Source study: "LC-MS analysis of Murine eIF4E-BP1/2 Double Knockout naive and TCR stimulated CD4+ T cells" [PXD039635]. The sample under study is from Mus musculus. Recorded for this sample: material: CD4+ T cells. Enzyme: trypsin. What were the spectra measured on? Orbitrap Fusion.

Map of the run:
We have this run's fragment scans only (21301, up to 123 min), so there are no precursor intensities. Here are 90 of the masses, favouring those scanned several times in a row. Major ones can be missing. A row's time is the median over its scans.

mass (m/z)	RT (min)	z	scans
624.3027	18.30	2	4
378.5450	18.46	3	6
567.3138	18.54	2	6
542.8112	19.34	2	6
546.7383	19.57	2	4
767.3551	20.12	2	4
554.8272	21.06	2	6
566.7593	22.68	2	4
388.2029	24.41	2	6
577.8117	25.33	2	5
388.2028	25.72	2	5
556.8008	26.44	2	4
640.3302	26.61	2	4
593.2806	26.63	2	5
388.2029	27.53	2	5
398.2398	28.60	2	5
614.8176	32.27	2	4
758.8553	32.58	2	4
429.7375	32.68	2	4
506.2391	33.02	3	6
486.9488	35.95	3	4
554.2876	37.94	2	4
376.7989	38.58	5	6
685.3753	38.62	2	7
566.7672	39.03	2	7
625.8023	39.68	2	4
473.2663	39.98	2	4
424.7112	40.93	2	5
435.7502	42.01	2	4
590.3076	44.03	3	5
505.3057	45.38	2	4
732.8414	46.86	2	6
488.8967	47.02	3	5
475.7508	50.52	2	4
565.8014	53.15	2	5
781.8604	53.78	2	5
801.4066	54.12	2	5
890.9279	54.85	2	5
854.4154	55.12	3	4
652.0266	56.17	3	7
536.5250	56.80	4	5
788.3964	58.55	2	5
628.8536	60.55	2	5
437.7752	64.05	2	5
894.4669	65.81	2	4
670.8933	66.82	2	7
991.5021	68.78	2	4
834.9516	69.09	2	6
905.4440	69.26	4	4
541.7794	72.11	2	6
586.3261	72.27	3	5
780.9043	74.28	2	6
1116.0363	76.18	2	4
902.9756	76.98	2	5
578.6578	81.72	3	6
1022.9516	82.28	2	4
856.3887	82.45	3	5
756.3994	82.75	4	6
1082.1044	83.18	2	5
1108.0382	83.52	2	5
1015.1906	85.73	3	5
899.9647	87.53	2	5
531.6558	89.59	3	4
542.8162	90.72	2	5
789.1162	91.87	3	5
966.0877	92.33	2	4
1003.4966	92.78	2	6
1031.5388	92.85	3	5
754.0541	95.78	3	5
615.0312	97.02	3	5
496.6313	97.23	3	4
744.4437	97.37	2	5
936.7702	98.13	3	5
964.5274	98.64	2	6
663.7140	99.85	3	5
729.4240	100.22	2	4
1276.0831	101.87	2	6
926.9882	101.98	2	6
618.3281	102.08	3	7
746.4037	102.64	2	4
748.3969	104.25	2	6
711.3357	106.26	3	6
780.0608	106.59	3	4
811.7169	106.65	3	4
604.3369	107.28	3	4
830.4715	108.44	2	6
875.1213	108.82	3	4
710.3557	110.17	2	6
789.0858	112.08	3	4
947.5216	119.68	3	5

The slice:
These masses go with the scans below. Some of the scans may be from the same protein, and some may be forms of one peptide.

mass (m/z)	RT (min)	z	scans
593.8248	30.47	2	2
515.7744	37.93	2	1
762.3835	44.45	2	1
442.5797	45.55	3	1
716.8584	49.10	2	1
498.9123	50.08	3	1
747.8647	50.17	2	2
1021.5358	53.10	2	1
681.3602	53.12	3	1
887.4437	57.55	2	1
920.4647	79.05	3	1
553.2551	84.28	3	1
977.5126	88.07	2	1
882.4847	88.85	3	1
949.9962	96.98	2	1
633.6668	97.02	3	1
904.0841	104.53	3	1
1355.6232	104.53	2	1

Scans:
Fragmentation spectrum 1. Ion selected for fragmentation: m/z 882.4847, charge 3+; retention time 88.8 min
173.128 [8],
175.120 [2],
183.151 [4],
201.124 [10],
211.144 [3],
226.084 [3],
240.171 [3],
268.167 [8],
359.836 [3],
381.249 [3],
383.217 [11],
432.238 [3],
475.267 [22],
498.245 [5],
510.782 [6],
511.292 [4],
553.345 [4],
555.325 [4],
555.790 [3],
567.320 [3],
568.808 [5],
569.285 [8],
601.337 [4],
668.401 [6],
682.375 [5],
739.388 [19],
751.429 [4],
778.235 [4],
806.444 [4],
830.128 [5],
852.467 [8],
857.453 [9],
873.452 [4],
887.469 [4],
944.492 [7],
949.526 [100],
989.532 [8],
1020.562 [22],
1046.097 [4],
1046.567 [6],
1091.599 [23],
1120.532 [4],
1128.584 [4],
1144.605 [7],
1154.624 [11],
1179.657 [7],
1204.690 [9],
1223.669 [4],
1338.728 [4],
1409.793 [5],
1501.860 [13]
Ranking:
1. SLSPGLLGYQQPSLLAAPLGLADAHR	secure, 99%
From: Nuclear factor of activated T-cells, cytoplasmic 2 (Nfatc2, Q60591)
Annotated peaks: 173.128: a2 | 175.120: y1 | 183.151: internal-PL-CO | 201.124: b2 | 211.144: internal-PL | 268.167: internal-PGL | 381.249: internal-PGLL | 383.217: y3 | 475.267: y9(2+) | 498.245: y4 | 510.782: y10(2+) | 567.320: internal-PLGLAD | 569.285: y5 | 601.337: internal-PGLLGY | 668.401: b7 | 739.388: y7 | 751.429: y15(2+) | 852.467: y8 | 949.526: y9 | 989.532: y19(2+) | 1020.562: y10 | 1091.599: y11 | 1144.605: b11 | 1179.657: y23(2+) | 1204.690: y12 | 1501.860: y15

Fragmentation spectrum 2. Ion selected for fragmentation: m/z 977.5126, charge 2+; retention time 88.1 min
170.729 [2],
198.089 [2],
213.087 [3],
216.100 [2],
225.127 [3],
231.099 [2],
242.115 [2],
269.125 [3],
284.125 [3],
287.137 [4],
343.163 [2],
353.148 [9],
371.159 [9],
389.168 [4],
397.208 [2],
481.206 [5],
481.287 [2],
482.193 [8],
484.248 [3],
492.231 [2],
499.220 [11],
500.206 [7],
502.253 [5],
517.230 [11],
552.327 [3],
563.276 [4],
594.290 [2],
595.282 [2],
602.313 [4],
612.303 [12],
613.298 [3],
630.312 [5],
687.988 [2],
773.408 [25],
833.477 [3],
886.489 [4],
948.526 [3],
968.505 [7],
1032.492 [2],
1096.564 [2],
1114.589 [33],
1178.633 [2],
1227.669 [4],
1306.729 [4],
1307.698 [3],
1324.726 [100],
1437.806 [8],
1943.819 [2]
Ranking:
1. QSATEIPLPMLPLADTEK	secure, 99%
From: Septin-1 (Septin1, P42209)
Annotated peaks: 198.089: b2-H2O | 213.087: internal-TE-H2O | 216.100: b2 | 231.099: internal-TE | 269.125: b3-H2O | 287.137: b3 | 371.159: b4-NH3 | 389.168: internal-SATE | 397.208: internal-PLAD | 492.231: y4 | 499.220: b5-H2O | 500.206: b5-NH3 | 517.230: b5 | 552.327: internal-PLPML | 563.276: y5 | 612.303: b6-H2O | 630.312: b6 | 773.408: y7 | 886.489: y8 | 968.505: precursor-H2O(2+) | 1096.564: y10-H2O | 1114.589: y10 | 1227.669: y11 | 1306.729: y12-H2O | 1307.698: y12-NH3 | 1324.726: y12 | 1437.806: y13

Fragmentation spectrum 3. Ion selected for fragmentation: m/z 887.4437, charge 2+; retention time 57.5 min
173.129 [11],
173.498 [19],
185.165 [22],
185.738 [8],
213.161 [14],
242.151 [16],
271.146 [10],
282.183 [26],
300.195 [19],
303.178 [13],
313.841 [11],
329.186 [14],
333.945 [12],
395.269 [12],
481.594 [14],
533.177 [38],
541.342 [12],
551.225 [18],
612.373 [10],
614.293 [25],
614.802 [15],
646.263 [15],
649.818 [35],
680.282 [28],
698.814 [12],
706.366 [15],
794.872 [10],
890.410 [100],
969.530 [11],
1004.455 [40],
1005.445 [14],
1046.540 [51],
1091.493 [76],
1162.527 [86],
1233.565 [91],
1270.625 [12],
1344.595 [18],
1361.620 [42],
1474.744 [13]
Ranking:
1. IVSLQAASNPIEC[Carboxymethyl]SQR	secure, 99%
From: Nuclear factor of activated T-cells, cytoplasmic 2 (Nfatc2, Q60591)
Annotated peaks: 185.165: a2 | 213.161: b2 | 242.151: internal-LQ | 282.183: b3-H2O | 300.195: b3 | 303.178: y2 | 329.186: internal-SLQ | 395.269: b4-H2O | 541.342: b5 | 551.225: y4 | 612.373: b6 | 680.282: y5 | 890.410: y7 | 1004.455: y8 | 1091.493: y9 | 1162.527: y10 | 1233.565: y11 | 1344.595: y12-NH3 | 1361.620: y12

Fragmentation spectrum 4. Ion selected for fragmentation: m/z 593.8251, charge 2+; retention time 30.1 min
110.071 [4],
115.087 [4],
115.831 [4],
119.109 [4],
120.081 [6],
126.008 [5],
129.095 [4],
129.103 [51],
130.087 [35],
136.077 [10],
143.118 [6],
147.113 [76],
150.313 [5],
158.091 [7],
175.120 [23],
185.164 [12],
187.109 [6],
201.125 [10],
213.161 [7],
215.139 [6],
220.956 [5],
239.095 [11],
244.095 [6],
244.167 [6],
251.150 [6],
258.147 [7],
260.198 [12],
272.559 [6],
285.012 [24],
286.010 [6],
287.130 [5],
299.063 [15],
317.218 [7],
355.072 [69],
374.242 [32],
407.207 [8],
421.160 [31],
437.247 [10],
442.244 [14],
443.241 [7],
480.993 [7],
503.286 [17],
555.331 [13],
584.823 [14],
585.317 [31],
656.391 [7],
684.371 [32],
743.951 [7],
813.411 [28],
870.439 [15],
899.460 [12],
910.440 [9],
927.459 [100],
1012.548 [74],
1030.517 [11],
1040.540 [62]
Ranking:
1. RGVEIEEGGIK	secure, 99%
From: Septin-1 (Septin1, P42209)
Annotated peaks: 129.103: y1-H2O | 130.087: y1-NH3 | 147.113: y1 | 244.095: internal-EGG | 260.198: y2 | 317.218: y3 | 374.242: y4 | 407.207: b7(2+) | 442.244: b4 | 503.286: y5 | 555.331: b5 | 584.823: precursor-H2O(2+) | 585.317: precursor-NH3(2+) | 684.371: b6 | 813.411: b7 | 870.439: b8 | 899.460: a9 | 910.440: b9-NH3 | 927.459: b9 | 1012.548: y10-H2O | 1040.540: b10

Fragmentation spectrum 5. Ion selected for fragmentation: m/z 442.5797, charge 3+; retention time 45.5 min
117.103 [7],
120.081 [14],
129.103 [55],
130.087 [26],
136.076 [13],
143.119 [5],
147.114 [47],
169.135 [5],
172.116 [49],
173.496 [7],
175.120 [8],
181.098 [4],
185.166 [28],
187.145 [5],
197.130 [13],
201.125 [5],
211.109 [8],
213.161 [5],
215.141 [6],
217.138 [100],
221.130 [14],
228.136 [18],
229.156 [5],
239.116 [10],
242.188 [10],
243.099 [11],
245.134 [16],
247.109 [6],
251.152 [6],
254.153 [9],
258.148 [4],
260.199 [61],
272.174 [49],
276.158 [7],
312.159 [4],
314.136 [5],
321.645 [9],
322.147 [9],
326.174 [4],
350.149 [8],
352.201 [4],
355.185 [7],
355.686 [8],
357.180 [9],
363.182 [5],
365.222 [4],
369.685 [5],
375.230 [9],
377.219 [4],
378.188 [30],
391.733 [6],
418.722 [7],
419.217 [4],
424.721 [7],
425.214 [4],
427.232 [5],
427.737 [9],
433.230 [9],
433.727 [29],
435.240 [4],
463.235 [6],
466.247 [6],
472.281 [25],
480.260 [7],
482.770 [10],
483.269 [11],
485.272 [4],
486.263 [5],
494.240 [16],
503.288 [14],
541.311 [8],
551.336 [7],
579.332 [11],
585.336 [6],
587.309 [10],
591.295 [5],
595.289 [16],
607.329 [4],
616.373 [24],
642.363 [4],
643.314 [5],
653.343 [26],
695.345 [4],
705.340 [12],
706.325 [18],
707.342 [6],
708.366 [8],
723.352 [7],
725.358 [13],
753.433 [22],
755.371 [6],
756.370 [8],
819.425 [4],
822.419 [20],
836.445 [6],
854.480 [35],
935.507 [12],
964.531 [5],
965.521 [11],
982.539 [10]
Ranking:
1. MLVQTHLQDLK	secure, 99%
From: Septin-1 (Septin1, P42209)
Annotated peaks: 129.103: y1-H2O | 130.087: y1-NH3 | 147.114: y1 | 217.138: a2 | 242.188: y2-H2O | 245.134: b2 | 260.199: y2 | 352.201: internal-THL | 355.686: b6(2+) | 357.180: internal-LQD | 375.230: y3 | 377.219: y6(2+) | 427.737: y7(2+) | 466.247: internal-VQTH | 480.260: internal-QTHL | 482.770: y8-H2O(2+) | 483.269: y8-H2O(2+) M+1 | 485.272: y4-H2O | 486.263: y4-NH3 | 494.240: internal-HLQD | 503.288: y4 | 541.311: y9(2+) | 616.373: y5 | 753.433: y6 | 854.480: y7 | 964.531: y8-H2O | 965.521: y8-NH3 | 982.539: y8

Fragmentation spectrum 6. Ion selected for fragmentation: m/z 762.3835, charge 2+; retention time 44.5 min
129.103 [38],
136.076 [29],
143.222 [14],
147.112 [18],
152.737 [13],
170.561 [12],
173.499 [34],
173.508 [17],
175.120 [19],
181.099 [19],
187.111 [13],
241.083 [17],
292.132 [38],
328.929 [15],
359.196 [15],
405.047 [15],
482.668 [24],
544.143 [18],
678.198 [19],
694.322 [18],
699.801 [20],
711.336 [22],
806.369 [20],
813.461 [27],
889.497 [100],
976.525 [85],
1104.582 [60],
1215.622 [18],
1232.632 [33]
Ranking:
1. YQQQSPAAALYQR	probable, 90%
From: Nuclear factor of activated T-cells, cytoplasmic 2 (Nfatc2, Q60591)
Annotated peaks: 136.076: imm. Y | 175.120: y1 | 292.132: b2 | 889.497: y8 | 976.525: y9 | 1104.582: y10 | 1215.622: y11-NH3 | 1232.632: y11

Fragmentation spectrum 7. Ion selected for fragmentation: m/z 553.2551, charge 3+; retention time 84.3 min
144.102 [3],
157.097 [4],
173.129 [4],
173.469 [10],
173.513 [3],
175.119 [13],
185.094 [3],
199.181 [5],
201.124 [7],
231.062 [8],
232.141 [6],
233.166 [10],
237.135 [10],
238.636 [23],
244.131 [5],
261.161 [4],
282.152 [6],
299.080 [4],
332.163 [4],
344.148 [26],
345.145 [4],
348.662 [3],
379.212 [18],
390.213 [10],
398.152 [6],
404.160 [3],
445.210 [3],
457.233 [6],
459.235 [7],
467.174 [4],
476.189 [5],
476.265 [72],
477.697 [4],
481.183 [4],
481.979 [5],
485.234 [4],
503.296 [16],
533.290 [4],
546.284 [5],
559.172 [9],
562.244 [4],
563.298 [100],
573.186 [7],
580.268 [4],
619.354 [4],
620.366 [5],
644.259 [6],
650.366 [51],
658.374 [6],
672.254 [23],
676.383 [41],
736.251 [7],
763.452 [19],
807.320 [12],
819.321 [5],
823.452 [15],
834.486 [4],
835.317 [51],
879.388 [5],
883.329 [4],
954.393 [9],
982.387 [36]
Ranking:
1. VHC[Carboxymethyl]C[Carboxymethyl]LYFISPFGR	secure, 99%
From: Septin-1 (Septin1, P42209)
Annotated peaks: 157.097: internal-SP-CO | 173.129: internal-IS-CO | 175.119: y1 | 185.094: internal-SP | 201.124: internal-IS | 232.141: y2 | 233.166: internal-FI-CO | 237.135: b2 | 238.636: y4(2+) | 261.161: internal-FI | 282.152: y5(2+) | 299.080: internal-HC[Carboxymethyl] | 332.163: internal-SPF | 379.212: y3 | 398.152: b3 | 459.235: y4-NH3 | 476.265: y4 | 559.172: b4 | 563.298: y5 | 573.186: internal-HC[Carboxymethyl]C[Carboxymethyl]L | 644.259: a5 | 658.374: y6-H2O | 672.254: b5 | 676.383: y6 | 807.320: a6 | 823.452: y7 | 835.317: b6 | 954.393: a7 | 982.387: b7

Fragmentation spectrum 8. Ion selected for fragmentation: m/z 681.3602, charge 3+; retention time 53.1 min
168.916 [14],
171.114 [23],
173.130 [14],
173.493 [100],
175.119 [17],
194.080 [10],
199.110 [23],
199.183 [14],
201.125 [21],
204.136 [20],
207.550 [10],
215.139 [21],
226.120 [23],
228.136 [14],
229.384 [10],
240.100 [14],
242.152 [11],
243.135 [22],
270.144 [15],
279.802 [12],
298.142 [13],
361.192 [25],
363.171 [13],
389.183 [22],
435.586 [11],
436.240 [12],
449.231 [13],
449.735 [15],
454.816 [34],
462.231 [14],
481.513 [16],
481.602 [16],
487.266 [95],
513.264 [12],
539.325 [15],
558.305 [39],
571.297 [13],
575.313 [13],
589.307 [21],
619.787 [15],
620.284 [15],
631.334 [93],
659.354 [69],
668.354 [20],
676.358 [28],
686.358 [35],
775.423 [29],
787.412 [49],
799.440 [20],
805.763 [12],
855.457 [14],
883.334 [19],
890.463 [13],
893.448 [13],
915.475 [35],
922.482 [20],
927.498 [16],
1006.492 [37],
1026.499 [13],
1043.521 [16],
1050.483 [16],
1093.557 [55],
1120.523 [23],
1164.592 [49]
Ranking:
1. LSPGAYPTVIQQQTAPSQR	secure, 99%
From: Nuclear factor of activated T-cells, cytoplasmic 2 (Nfatc2, Q60591)
Annotated peaks: 173.130: a2 | 175.119: y1 | 201.125: b2 | 226.120: internal-PGA | 389.183: internal-PGAY | 449.231: y8-H2O(2+) | 449.735: y8-NH3(2+) | 487.266: y4 | 513.264: y9-H2O(2+) | 539.325: internal-PTVIQ | 558.305: y5 | 571.297: b6-H2O | 589.307: b6 | 659.354: y6 | 668.354: b7-H2O | 686.358: b7 | 787.412: b8 | 915.475: y8 | 1026.499: y9-NH3 | 1043.521: y9

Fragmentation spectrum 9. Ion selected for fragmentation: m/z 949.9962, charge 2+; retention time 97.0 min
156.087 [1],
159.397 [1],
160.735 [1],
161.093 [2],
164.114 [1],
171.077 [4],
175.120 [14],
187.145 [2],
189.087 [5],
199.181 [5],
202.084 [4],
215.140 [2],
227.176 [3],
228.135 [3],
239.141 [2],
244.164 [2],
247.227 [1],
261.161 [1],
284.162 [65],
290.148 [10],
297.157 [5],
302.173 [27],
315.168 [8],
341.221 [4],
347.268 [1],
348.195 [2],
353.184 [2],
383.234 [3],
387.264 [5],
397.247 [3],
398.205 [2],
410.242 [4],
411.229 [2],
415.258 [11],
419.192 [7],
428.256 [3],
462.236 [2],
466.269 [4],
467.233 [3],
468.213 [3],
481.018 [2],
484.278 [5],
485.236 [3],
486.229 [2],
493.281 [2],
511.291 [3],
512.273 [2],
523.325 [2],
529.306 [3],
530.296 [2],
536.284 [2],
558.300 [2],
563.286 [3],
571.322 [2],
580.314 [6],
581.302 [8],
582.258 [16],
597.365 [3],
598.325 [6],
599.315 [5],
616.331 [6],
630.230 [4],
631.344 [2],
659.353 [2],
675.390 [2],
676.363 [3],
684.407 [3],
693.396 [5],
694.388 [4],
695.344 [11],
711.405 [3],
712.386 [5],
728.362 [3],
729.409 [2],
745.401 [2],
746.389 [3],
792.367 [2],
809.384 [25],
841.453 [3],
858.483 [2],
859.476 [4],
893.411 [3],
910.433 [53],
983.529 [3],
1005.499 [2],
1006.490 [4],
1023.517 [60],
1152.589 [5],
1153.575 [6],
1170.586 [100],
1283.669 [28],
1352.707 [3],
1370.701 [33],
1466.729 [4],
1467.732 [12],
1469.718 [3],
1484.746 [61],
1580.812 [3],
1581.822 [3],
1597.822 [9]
Ranking:
1. STLINSLFLTNLYEDR	secure, 99%
From: Septin-1 (Septin1, P42209)
Annotated peaks: 161.093: a2 | 171.077: b2-H2O | 175.120: y1 | 187.145: internal-TL-CO | 189.087: b2 | 199.181: internal-LI-CO | 202.084: internal-NS | 215.140: internal-TL | 227.176: internal-LI | 228.135: internal-IN | 261.161: internal-LF | 284.162: b3-H2O | 290.148: y2 | 297.157: internal-INS-H2O | 302.173: b3 | 315.168: internal-INS | 341.221: internal-LIN | 348.195: internal-SLF | 387.264: a4 | 397.247: b4-H2O | 415.258: b4 | 419.192: y3 | 428.256: internal-LINS | 462.236: internal-NSLF | 511.291: b5-H2O | 512.273: b5-NH3 | 529.306: b5 | 582.258: y4 | 598.325: b6-H2O | 616.331: b6 | 695.344: y5 | 711.405: b7-H2O | 712.386: b7-NH3 | 809.384: y6 | 858.483: b8-H2O | 893.411: y7-NH3 | 910.433: y7 | 1005.499: y8-H2O | 1006.490: y8-NH3 | 1023.517: y8 | 1170.586: y9 | 1283.669: y10 | 1370.701: y11 | 1466.729: y12-H2O | 1467.732: y12-NH3 | 1484.746: y12 | 1580.812: y13-NH3 | 1581.822: y13-NH3 M+1 | 1597.822: y13

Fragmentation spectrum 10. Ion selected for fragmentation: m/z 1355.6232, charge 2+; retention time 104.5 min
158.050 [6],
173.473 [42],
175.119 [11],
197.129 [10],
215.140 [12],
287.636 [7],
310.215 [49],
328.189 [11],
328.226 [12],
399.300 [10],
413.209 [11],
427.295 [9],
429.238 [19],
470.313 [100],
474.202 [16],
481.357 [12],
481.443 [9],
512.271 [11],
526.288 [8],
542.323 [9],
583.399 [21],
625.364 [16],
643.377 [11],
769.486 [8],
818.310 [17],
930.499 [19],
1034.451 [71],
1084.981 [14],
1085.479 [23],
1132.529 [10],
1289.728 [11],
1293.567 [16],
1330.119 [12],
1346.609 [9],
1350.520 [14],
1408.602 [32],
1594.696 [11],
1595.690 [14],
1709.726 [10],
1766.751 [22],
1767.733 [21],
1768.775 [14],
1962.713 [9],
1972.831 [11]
Ranking:
1. LTLVDTPGFGDSVDC[Carboxymethyl]SDC[Carboxymethyl]WLPVVR	secure, 99%
From: Septin-1 (Septin1, P42209)
Annotated peaks: 175.119: y1 | 197.129: b2-H2O | 215.140: b2 | 310.215: b3-H2O | 328.189: internal-LVD | 328.226: b3 | 399.300: a4 | 413.209: internal-VDTP | 427.295: b4 | 429.238: internal-TLVD | 470.313: y4 | 474.202: internal-PGFGD | 542.323: b5 | 583.399: y5 | 625.364: b6-H2O | 643.377: b6 | 769.486: y6 | 930.499: y7 | 1034.451: y18(2+) | 1084.981: y19(2+) | 1085.479: y19(2+) M+1 | 1293.567: y10 | 1346.609: precursor-H2O(2+) | 1408.602: y11 | 1594.696: y13 | 1595.690: y13 M+1 | 1709.726: y14 | 1766.751: y15

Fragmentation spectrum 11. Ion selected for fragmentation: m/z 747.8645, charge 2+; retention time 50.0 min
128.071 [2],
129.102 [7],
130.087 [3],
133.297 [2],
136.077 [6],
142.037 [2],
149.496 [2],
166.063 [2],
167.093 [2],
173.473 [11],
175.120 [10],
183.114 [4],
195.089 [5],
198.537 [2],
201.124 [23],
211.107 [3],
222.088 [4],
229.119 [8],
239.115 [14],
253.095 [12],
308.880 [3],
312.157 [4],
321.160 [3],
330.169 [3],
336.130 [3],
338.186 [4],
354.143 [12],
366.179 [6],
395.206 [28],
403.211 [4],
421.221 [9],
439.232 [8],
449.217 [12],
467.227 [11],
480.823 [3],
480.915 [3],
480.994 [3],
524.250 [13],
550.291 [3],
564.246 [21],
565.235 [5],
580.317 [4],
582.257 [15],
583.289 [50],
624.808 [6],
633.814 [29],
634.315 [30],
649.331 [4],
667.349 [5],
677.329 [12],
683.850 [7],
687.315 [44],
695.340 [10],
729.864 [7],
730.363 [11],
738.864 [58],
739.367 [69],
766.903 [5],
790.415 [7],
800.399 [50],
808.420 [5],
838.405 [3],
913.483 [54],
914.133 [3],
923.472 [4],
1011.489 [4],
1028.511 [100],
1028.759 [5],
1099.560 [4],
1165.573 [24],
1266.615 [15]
Ranking:
1. EVTHDLLYEGYR	secure, 99%
From: Septin-1 (Septin1, P42209)
Annotated peaks: 136.077: imm. Y | 175.120: y1 | 201.124: a2 | 211.107: b2-H2O | 229.119: b2 | 239.115: internal-TH | 253.095: internal-HD | 312.157: b3-H2O | 321.160: y2-NH3 | 330.169: b3 | 336.130: internal-THD-H2O | 338.186: y2 | 354.143: internal-THD | 366.179: internal-HDL | 395.206: y3 | 439.232: a4 | 449.217: b4-H2O | 467.227: b4 | 524.250: y4 | 564.246: b5-H2O | 582.257: b5 | 583.289: y9(2+) | 624.808: y10-H2O(2+) | 633.814: y10(2+) | 634.315: y10(2+) M+1 | 667.349: a6 | 677.329: b6-H2O | 687.315: y5 | 695.340: b6 | 738.864: precursor-H2O(2+) | 739.367: precursor-H2O(2+) M+1 | 790.415: b7-H2O | 800.399: y6 | 808.420: b7 | 913.483: y7 | 1011.489: y8-NH3 | 1028.511: y8 | 1165.573: y9 | 1266.615: y10

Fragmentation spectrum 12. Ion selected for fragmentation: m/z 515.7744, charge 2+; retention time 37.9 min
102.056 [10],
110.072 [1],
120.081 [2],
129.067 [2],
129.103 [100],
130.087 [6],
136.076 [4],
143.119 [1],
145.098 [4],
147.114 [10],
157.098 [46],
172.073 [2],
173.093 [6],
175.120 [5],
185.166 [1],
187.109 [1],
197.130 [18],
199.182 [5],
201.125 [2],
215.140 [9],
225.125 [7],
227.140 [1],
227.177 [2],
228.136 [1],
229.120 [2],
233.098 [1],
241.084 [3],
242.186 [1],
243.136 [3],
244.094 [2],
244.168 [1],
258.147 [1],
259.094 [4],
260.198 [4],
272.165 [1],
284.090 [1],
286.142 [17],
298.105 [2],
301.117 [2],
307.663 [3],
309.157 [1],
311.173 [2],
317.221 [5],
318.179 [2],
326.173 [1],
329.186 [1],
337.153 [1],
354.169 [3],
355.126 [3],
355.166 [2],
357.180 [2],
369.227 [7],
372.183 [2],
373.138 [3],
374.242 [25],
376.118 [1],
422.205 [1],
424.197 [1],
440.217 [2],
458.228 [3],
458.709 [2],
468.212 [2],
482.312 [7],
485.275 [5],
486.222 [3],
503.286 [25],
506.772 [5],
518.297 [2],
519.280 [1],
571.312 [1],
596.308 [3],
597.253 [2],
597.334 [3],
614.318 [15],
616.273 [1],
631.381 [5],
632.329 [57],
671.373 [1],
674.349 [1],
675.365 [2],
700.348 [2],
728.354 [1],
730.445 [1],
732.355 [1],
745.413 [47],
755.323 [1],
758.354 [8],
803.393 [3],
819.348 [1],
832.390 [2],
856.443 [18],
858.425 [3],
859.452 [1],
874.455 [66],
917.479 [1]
Compared with scan 4, this peptide measures about 156.10 Da lighter. Recurring here: scan 4's y1, y2, y3, y4 and y5. Shifted by that mass: scan 4's b4 to 286.142 (b3 here).
Ranking:
1. GVEIEEGGIK	secure, 99%
From: Septin-1 (Septin1, P42209)
Annotated peaks: 102.056: imm. E | 129.103: a2 | 130.087: y1-NH3 | 147.114: y1 | 157.098: b2 | 201.125: internal-VE-CO | 215.140: internal-EI-CO | 225.125: internal-EI-H2O | 228.136: internal-GGI | 229.120: internal-VE | 241.084: internal-EE-H2O | 242.186: y2-H2O | 243.136: internal-EI | 244.094: internal-EGG | 258.147: a3 | 259.094: internal-EE | 260.198: y2 | 286.142: b3 | 307.663: y6-H2O(2+) | 317.221: y3 | 357.180: internal-EGGI | 373.138: internal-EEGG | 374.242: y4 | 485.275: y5-H2O | 503.286: y5 | 506.772: precursor-H2O(2+) | 614.318: y6-H2O | 632.329: y6 | 745.413: y7 | 856.443: y8-H2O | 874.455: y8

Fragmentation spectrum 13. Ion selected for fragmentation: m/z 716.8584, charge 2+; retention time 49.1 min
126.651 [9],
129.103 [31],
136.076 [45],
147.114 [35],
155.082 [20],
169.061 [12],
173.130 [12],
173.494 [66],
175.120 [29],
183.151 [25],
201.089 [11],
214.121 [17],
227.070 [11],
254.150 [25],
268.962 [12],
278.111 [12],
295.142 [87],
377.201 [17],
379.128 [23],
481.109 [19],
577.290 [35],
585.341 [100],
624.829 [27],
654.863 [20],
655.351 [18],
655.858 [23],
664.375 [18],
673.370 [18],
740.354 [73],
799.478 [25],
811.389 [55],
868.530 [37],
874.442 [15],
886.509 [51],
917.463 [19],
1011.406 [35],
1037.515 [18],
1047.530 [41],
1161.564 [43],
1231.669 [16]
Ranking:
1. ATVNC[Carboxymethyl]STIPIAER	secure, 99%
From: Nuclear pore complex protein Nup88 (Nup88, Q8CEC0)
Annotated peaks: 155.082: b2-H2O | 175.120: y1 | 254.150: b3-H2O | 585.341: y5 | 799.478: y7 | 886.509: y8 | 1047.530: y9 | 1161.564: y10

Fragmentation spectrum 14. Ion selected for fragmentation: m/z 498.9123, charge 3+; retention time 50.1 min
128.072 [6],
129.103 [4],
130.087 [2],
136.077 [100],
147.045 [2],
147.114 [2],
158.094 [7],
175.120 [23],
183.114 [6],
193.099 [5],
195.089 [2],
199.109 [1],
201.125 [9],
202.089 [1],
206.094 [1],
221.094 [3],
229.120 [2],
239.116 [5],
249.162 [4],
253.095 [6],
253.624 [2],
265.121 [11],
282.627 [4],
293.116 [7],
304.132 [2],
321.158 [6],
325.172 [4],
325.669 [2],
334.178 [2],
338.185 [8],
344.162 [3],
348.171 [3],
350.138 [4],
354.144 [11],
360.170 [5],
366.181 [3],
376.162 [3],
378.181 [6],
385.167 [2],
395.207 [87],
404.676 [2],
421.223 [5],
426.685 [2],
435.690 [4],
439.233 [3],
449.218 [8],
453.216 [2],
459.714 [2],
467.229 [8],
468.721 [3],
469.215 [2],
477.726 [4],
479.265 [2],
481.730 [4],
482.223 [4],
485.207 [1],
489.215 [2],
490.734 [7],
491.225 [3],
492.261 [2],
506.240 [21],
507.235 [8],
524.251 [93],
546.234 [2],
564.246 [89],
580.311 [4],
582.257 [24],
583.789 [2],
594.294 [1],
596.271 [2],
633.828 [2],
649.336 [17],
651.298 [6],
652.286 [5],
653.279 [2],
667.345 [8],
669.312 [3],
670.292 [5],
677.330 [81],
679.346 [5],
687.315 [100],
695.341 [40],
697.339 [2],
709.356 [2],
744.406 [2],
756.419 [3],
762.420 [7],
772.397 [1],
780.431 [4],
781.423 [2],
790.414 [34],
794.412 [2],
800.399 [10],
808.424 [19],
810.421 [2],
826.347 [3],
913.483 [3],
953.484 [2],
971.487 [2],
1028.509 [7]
Same neutral mass as scan 11, at another charge and at about the same time. Recurring here: scan 11's y1, y2, y3, y4, y5, y6, y7 and y8.
Ranking:
1. EVTHDLLYEGYR	secure, 99%
From: Septin-1 (Septin1, P42209)
Annotated peaks: 136.077: imm. Y | 158.094: y1-NH3 | 175.120: y1 | 193.099: internal-GY-CO | 201.125: a2 | 221.094: internal-GY | 229.120: b2 | 239.116: internal-TH | 253.095: internal-HD | 253.624: y4-H2O(2+) | 265.121: internal-YE-CO | 282.627: b5-H2O(2+) | 293.116: internal-YE | 321.158: y2-NH3 | 338.185: y2 | 344.162: y5(2+) | 348.171: b6(2+) | 350.138: internal-YEG | 354.144: internal-THD | 366.181: internal-HDL | 378.181: y3-NH3 | 395.207: y3 | 439.233: a4 | 449.218: b4-H2O | 453.216: internal-VTHD | 467.229: b4 | 479.265: internal-HDLL | 506.240: y4-H2O | 524.251: y4 | 564.246: b5-H2O | 582.257: b5 | 667.345: a6 | 669.312: y5-H2O | 670.292: y5-NH3 | 677.330: b6-H2O | 687.315: y5 | 695.341: b6 | 780.431: a7 | 790.414: b7-H2O | 800.399: y6 | 808.424: b7 | 913.483: y7 | 953.484: b8-H2O | 971.487: b8 | 1028.509: y8

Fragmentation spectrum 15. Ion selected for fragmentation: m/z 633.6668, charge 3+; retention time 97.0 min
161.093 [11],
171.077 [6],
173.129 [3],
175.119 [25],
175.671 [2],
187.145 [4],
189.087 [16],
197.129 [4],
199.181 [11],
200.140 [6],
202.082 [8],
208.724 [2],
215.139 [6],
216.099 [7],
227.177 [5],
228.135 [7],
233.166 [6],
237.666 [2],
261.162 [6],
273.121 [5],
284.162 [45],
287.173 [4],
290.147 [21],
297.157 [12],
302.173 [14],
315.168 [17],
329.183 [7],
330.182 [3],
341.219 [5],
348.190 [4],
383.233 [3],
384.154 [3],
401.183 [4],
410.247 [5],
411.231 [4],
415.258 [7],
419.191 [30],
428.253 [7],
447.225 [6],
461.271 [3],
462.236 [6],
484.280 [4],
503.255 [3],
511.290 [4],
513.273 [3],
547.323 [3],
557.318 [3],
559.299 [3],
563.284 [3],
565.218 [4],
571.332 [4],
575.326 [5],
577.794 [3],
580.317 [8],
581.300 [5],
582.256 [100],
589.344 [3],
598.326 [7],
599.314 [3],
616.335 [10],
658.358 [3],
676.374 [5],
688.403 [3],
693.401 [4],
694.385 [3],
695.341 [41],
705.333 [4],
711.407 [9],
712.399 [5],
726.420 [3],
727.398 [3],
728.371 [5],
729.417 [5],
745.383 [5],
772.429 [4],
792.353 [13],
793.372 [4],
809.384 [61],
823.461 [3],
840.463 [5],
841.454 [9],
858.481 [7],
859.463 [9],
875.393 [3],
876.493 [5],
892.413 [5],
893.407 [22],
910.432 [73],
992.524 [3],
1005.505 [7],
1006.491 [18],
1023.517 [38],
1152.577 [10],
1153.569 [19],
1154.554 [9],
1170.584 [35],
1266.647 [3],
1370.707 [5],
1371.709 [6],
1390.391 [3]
The same neutral mass as scan 9, in a different charge state and at about the same time. Recurring here: scan 9's y3, y4, y5, y6, y7, y8, y9 and y11.
Ranking:
1. STLINSLFLTNLYEDR	secure, 99%
From: Septin-1 (Septin1, P42209)
Annotated peaks: 161.093: a2 | 171.077: b2-H2O | 175.119: y1 | 187.145: internal-TL-CO | 189.087: b2 | 197.129: internal-TL-H2O | 199.181: internal-LI-CO | 200.140: internal-IN-CO | 202.082: internal-NS | 215.139: internal-TL | 216.099: internal-TN | 227.177: internal-LI | 228.135: internal-IN | 233.166: internal-LF-CO | 261.162: internal-LF | 273.121: y2-NH3 | 284.162: b3-H2O | 290.147: y2 | 297.157: internal-INS-H2O | 302.173: b3 | 315.168: internal-INS | 329.183: internal-LTN | 341.219: internal-LIN | 401.183: y3-H2O | 415.258: b4 | 419.191: y3 | 428.253: internal-LINS | 462.236: internal-NSLF | 503.255: y8-H2O(2+) | 511.290: b5-H2O | 582.256: y4 | 598.326: b6-H2O | 599.314: b6-NH3 | 616.335: b6 | 695.341: y5 | 711.407: b7-H2O | 712.399: b7-NH3 | 729.417: b7 | 792.353: y6-NH3 | 809.384: y6 | 858.481: b8-H2O | 859.463: b8-NH3 | 876.493: b8 | 892.413: y7-H2O | 893.407: y7-NH3 | 910.432: y7 | 1005.505: y8-H2O | 1006.491: y8-NH3 | 1023.517: y8 | 1152.577: y9-H2O | 1153.569: y9-NH3 | 1170.584: y9 | 1266.647: y10-NH3 | 1370.707: y11 | 1371.709: y11 M+1

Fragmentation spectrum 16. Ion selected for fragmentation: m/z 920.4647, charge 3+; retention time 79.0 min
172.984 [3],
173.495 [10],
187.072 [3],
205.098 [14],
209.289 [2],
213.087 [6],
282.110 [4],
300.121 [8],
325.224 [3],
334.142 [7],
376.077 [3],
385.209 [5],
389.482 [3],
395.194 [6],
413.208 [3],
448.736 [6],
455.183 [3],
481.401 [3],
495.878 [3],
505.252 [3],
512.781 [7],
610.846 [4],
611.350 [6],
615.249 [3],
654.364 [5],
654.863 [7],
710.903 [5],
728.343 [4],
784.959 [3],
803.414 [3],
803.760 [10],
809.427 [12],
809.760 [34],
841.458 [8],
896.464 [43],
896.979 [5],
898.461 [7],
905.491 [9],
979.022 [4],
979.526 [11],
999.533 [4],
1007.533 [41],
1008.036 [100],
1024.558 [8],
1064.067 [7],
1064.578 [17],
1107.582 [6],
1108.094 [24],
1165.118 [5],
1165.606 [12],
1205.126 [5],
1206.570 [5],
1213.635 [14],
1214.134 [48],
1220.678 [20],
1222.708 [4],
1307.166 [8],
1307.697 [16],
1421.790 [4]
Ranking:
1. FGEPDSIGFQNFLSPVKPAGASGPSPR	secure, 99%
From: Nuclear factor of activated T-cells, cytoplasmic 2 (Nfatc2, Q60591)
Annotated peaks: 205.098: b2 | 282.110: internal-PDS-H2O | 300.121: internal-PDS | 325.224: internal-PVK | 334.142: b3 | 413.208: internal-PDSI | 448.736: y10(2+) | 512.781: y11(2+) | 610.846: y13(2+) | 611.350: y13(2+) M+1 | 615.249: b6-H2O | 654.364: y14(2+) | 654.863: y14(2+) M+1 | 710.903: y15(2+) | 809.427: y24(3+) | 809.760: y24(3+) M+1 | 841.458: y17(2+) | 896.464: y10 | 896.979: y18-NH3(2+) | 905.491: y18(2+) | 979.022: y19(2+) | 1007.533: y20(2+) | 1024.558: y11 | 1064.067: y21(2+) | 1107.582: y22(2+) | 1165.118: y23(2+) | 1205.126: y24-NH3(2+) | 1213.635: y24(2+) | 1220.678: y13 | 1307.697: y14

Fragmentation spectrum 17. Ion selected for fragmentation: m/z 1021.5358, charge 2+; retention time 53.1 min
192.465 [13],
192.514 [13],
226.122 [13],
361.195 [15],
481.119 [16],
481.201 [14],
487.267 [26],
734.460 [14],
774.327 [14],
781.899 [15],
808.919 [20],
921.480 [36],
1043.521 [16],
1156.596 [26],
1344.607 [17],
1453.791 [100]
Ranking:
1. LSPGAYPTVIQQQTAPSQR	probable, 90%
From: Nuclear factor of activated T-cells, cytoplasmic 2 (Nfatc2, Q60591)
Annotated peaks: 487.267: y4 | 808.919: y14(2+) | 921.480: y17(2+) | 1043.521: y9 | 1156.596: y10 | 1453.791: y13

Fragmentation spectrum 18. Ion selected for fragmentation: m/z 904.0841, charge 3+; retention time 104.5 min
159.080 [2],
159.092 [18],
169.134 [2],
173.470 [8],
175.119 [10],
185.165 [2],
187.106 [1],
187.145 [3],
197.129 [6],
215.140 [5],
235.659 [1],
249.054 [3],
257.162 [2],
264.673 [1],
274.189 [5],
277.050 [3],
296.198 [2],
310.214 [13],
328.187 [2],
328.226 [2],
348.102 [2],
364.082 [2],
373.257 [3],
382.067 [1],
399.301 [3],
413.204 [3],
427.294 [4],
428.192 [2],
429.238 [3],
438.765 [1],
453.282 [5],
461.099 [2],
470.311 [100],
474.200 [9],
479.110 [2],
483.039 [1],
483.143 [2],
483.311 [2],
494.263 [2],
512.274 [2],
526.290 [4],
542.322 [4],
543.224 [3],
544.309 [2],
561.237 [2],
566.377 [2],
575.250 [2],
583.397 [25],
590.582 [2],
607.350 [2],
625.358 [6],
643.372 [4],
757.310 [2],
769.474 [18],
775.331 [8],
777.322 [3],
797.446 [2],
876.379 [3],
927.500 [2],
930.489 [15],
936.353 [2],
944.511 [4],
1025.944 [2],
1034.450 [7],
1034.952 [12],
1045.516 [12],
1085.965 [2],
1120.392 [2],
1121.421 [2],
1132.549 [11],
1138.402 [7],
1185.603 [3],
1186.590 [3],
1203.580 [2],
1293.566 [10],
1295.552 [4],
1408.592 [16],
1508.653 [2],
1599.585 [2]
The same neutral mass as scan 10, at another charge and at about the same time. Recurring here: scan 10's y1, y4, y5, y6, y7, y10, y11 and y18(2+).
Ranking:
1. LTLVDTPGFGDSVDC[Carboxymethyl]SDC[Carboxymethyl]WLPVVR	secure, 99%
From: Septin-1 (Septin1, P42209)
Annotated peaks: 159.092: imm. W | 175.119: y1 | 187.145: a2 | 197.129: b2-H2O | 215.140: b2 | 235.659: y4(2+) | 249.054: internal-C[Carboxymethyl]S | 257.162: y2-NH3 | 274.189: y2 | 277.050: internal-DC[Carboxymethyl] | 296.198: internal-PVV | 310.214: b3-H2O | 328.187: internal-LVD | 328.226: b3 | 348.102: internal-C[Carboxymethyl]W | 364.082: internal-DC[Carboxymethyl]S | 373.257: y3 | 399.301: a4 | 413.204: internal-VDTP | 427.294: b4 | 429.238: internal-TLVD | 453.282: y4-NH3 | 470.311: y4 | 474.200: internal-PGFGD | 479.110: internal-DC[Carboxymethyl]SD | 542.322: b5 | 561.237: internal-PGFGDS | 583.397: y5 | 625.358: b6-H2O | 643.372: b6 | 769.474: y6 | 797.446: b8 | 930.489: y7 | 944.511: b9 | 1025.944: y18-NH3(2+) | 1034.450: y18(2+) | 1034.952: y18(2+) M+1 | 1045.516: y8 | 1132.549: y9 | 1293.566: y10 | 1408.592: y11

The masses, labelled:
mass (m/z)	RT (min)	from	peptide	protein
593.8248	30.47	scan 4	RGVEIEEGGIK	Septin1
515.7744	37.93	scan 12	GVEIEEGGIK	Septin1
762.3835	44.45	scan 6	YQQQSPAAALYQR	Nfatc2
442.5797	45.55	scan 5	MLVQTHLQDLK	Septin1
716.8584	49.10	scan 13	ATVNC[Carboxymethyl]STIPIAER	Nup88
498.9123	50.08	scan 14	EVTHDLLYEGYR	Septin1
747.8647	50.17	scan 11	EVTHDLLYEGYR	Septin1
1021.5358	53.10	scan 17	LSPGAYPTVIQQQTAPSQR	Nfatc2
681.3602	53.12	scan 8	LSPGAYPTVIQQQTAPSQR	Nfatc2
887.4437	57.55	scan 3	IVSLQAASNPIEC[Carboxymethyl]SQR	Nfatc2
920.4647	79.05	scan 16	FGEPDSIGFQNFLSPVKPAGASGPSPR	Nfatc2
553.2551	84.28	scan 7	VHC[Carboxymethyl]C[Carboxymethyl]LYFISPFGR	Septin1
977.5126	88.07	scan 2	QSATEIPLPMLPLADTEK	Septin1
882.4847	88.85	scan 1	SLSPGLLGYQQPSLLAAPLGLADAHR	Nfatc2
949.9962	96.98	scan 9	STLINSLFLTNLYEDR	Septin1
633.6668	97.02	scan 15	STLINSLFLTNLYEDR	Septin1
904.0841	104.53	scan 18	LTLVDTPGFGDSVDC[Carboxymethyl]SDC[Carboxymethyl]WLPVVR	Septin1
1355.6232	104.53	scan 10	LTLVDTPGFGDSVDC[Carboxymethyl]SDC[Carboxymethyl]WLPVVR	Septin1

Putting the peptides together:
- Scans 1, 3, 6, 8, 16 and 17: 5 peptides of Nuclear factor of activated T-cells, cytoplasmic 2 (Nfatc2, Q60591). These scans cover residues 86-112, 559-574, 744-756, 759-784 and 859-877 of its 927 residues.
- Scans 2, 4, 5, 7, 9, 10, 11, 12, 14, 15 and 18: 8 peptides of Septin-1 (Septin1, P42209). These scans cover residues 39-54, 72-82, 85-108, 134-146, 267-289 and 313-330 of its 366 residues.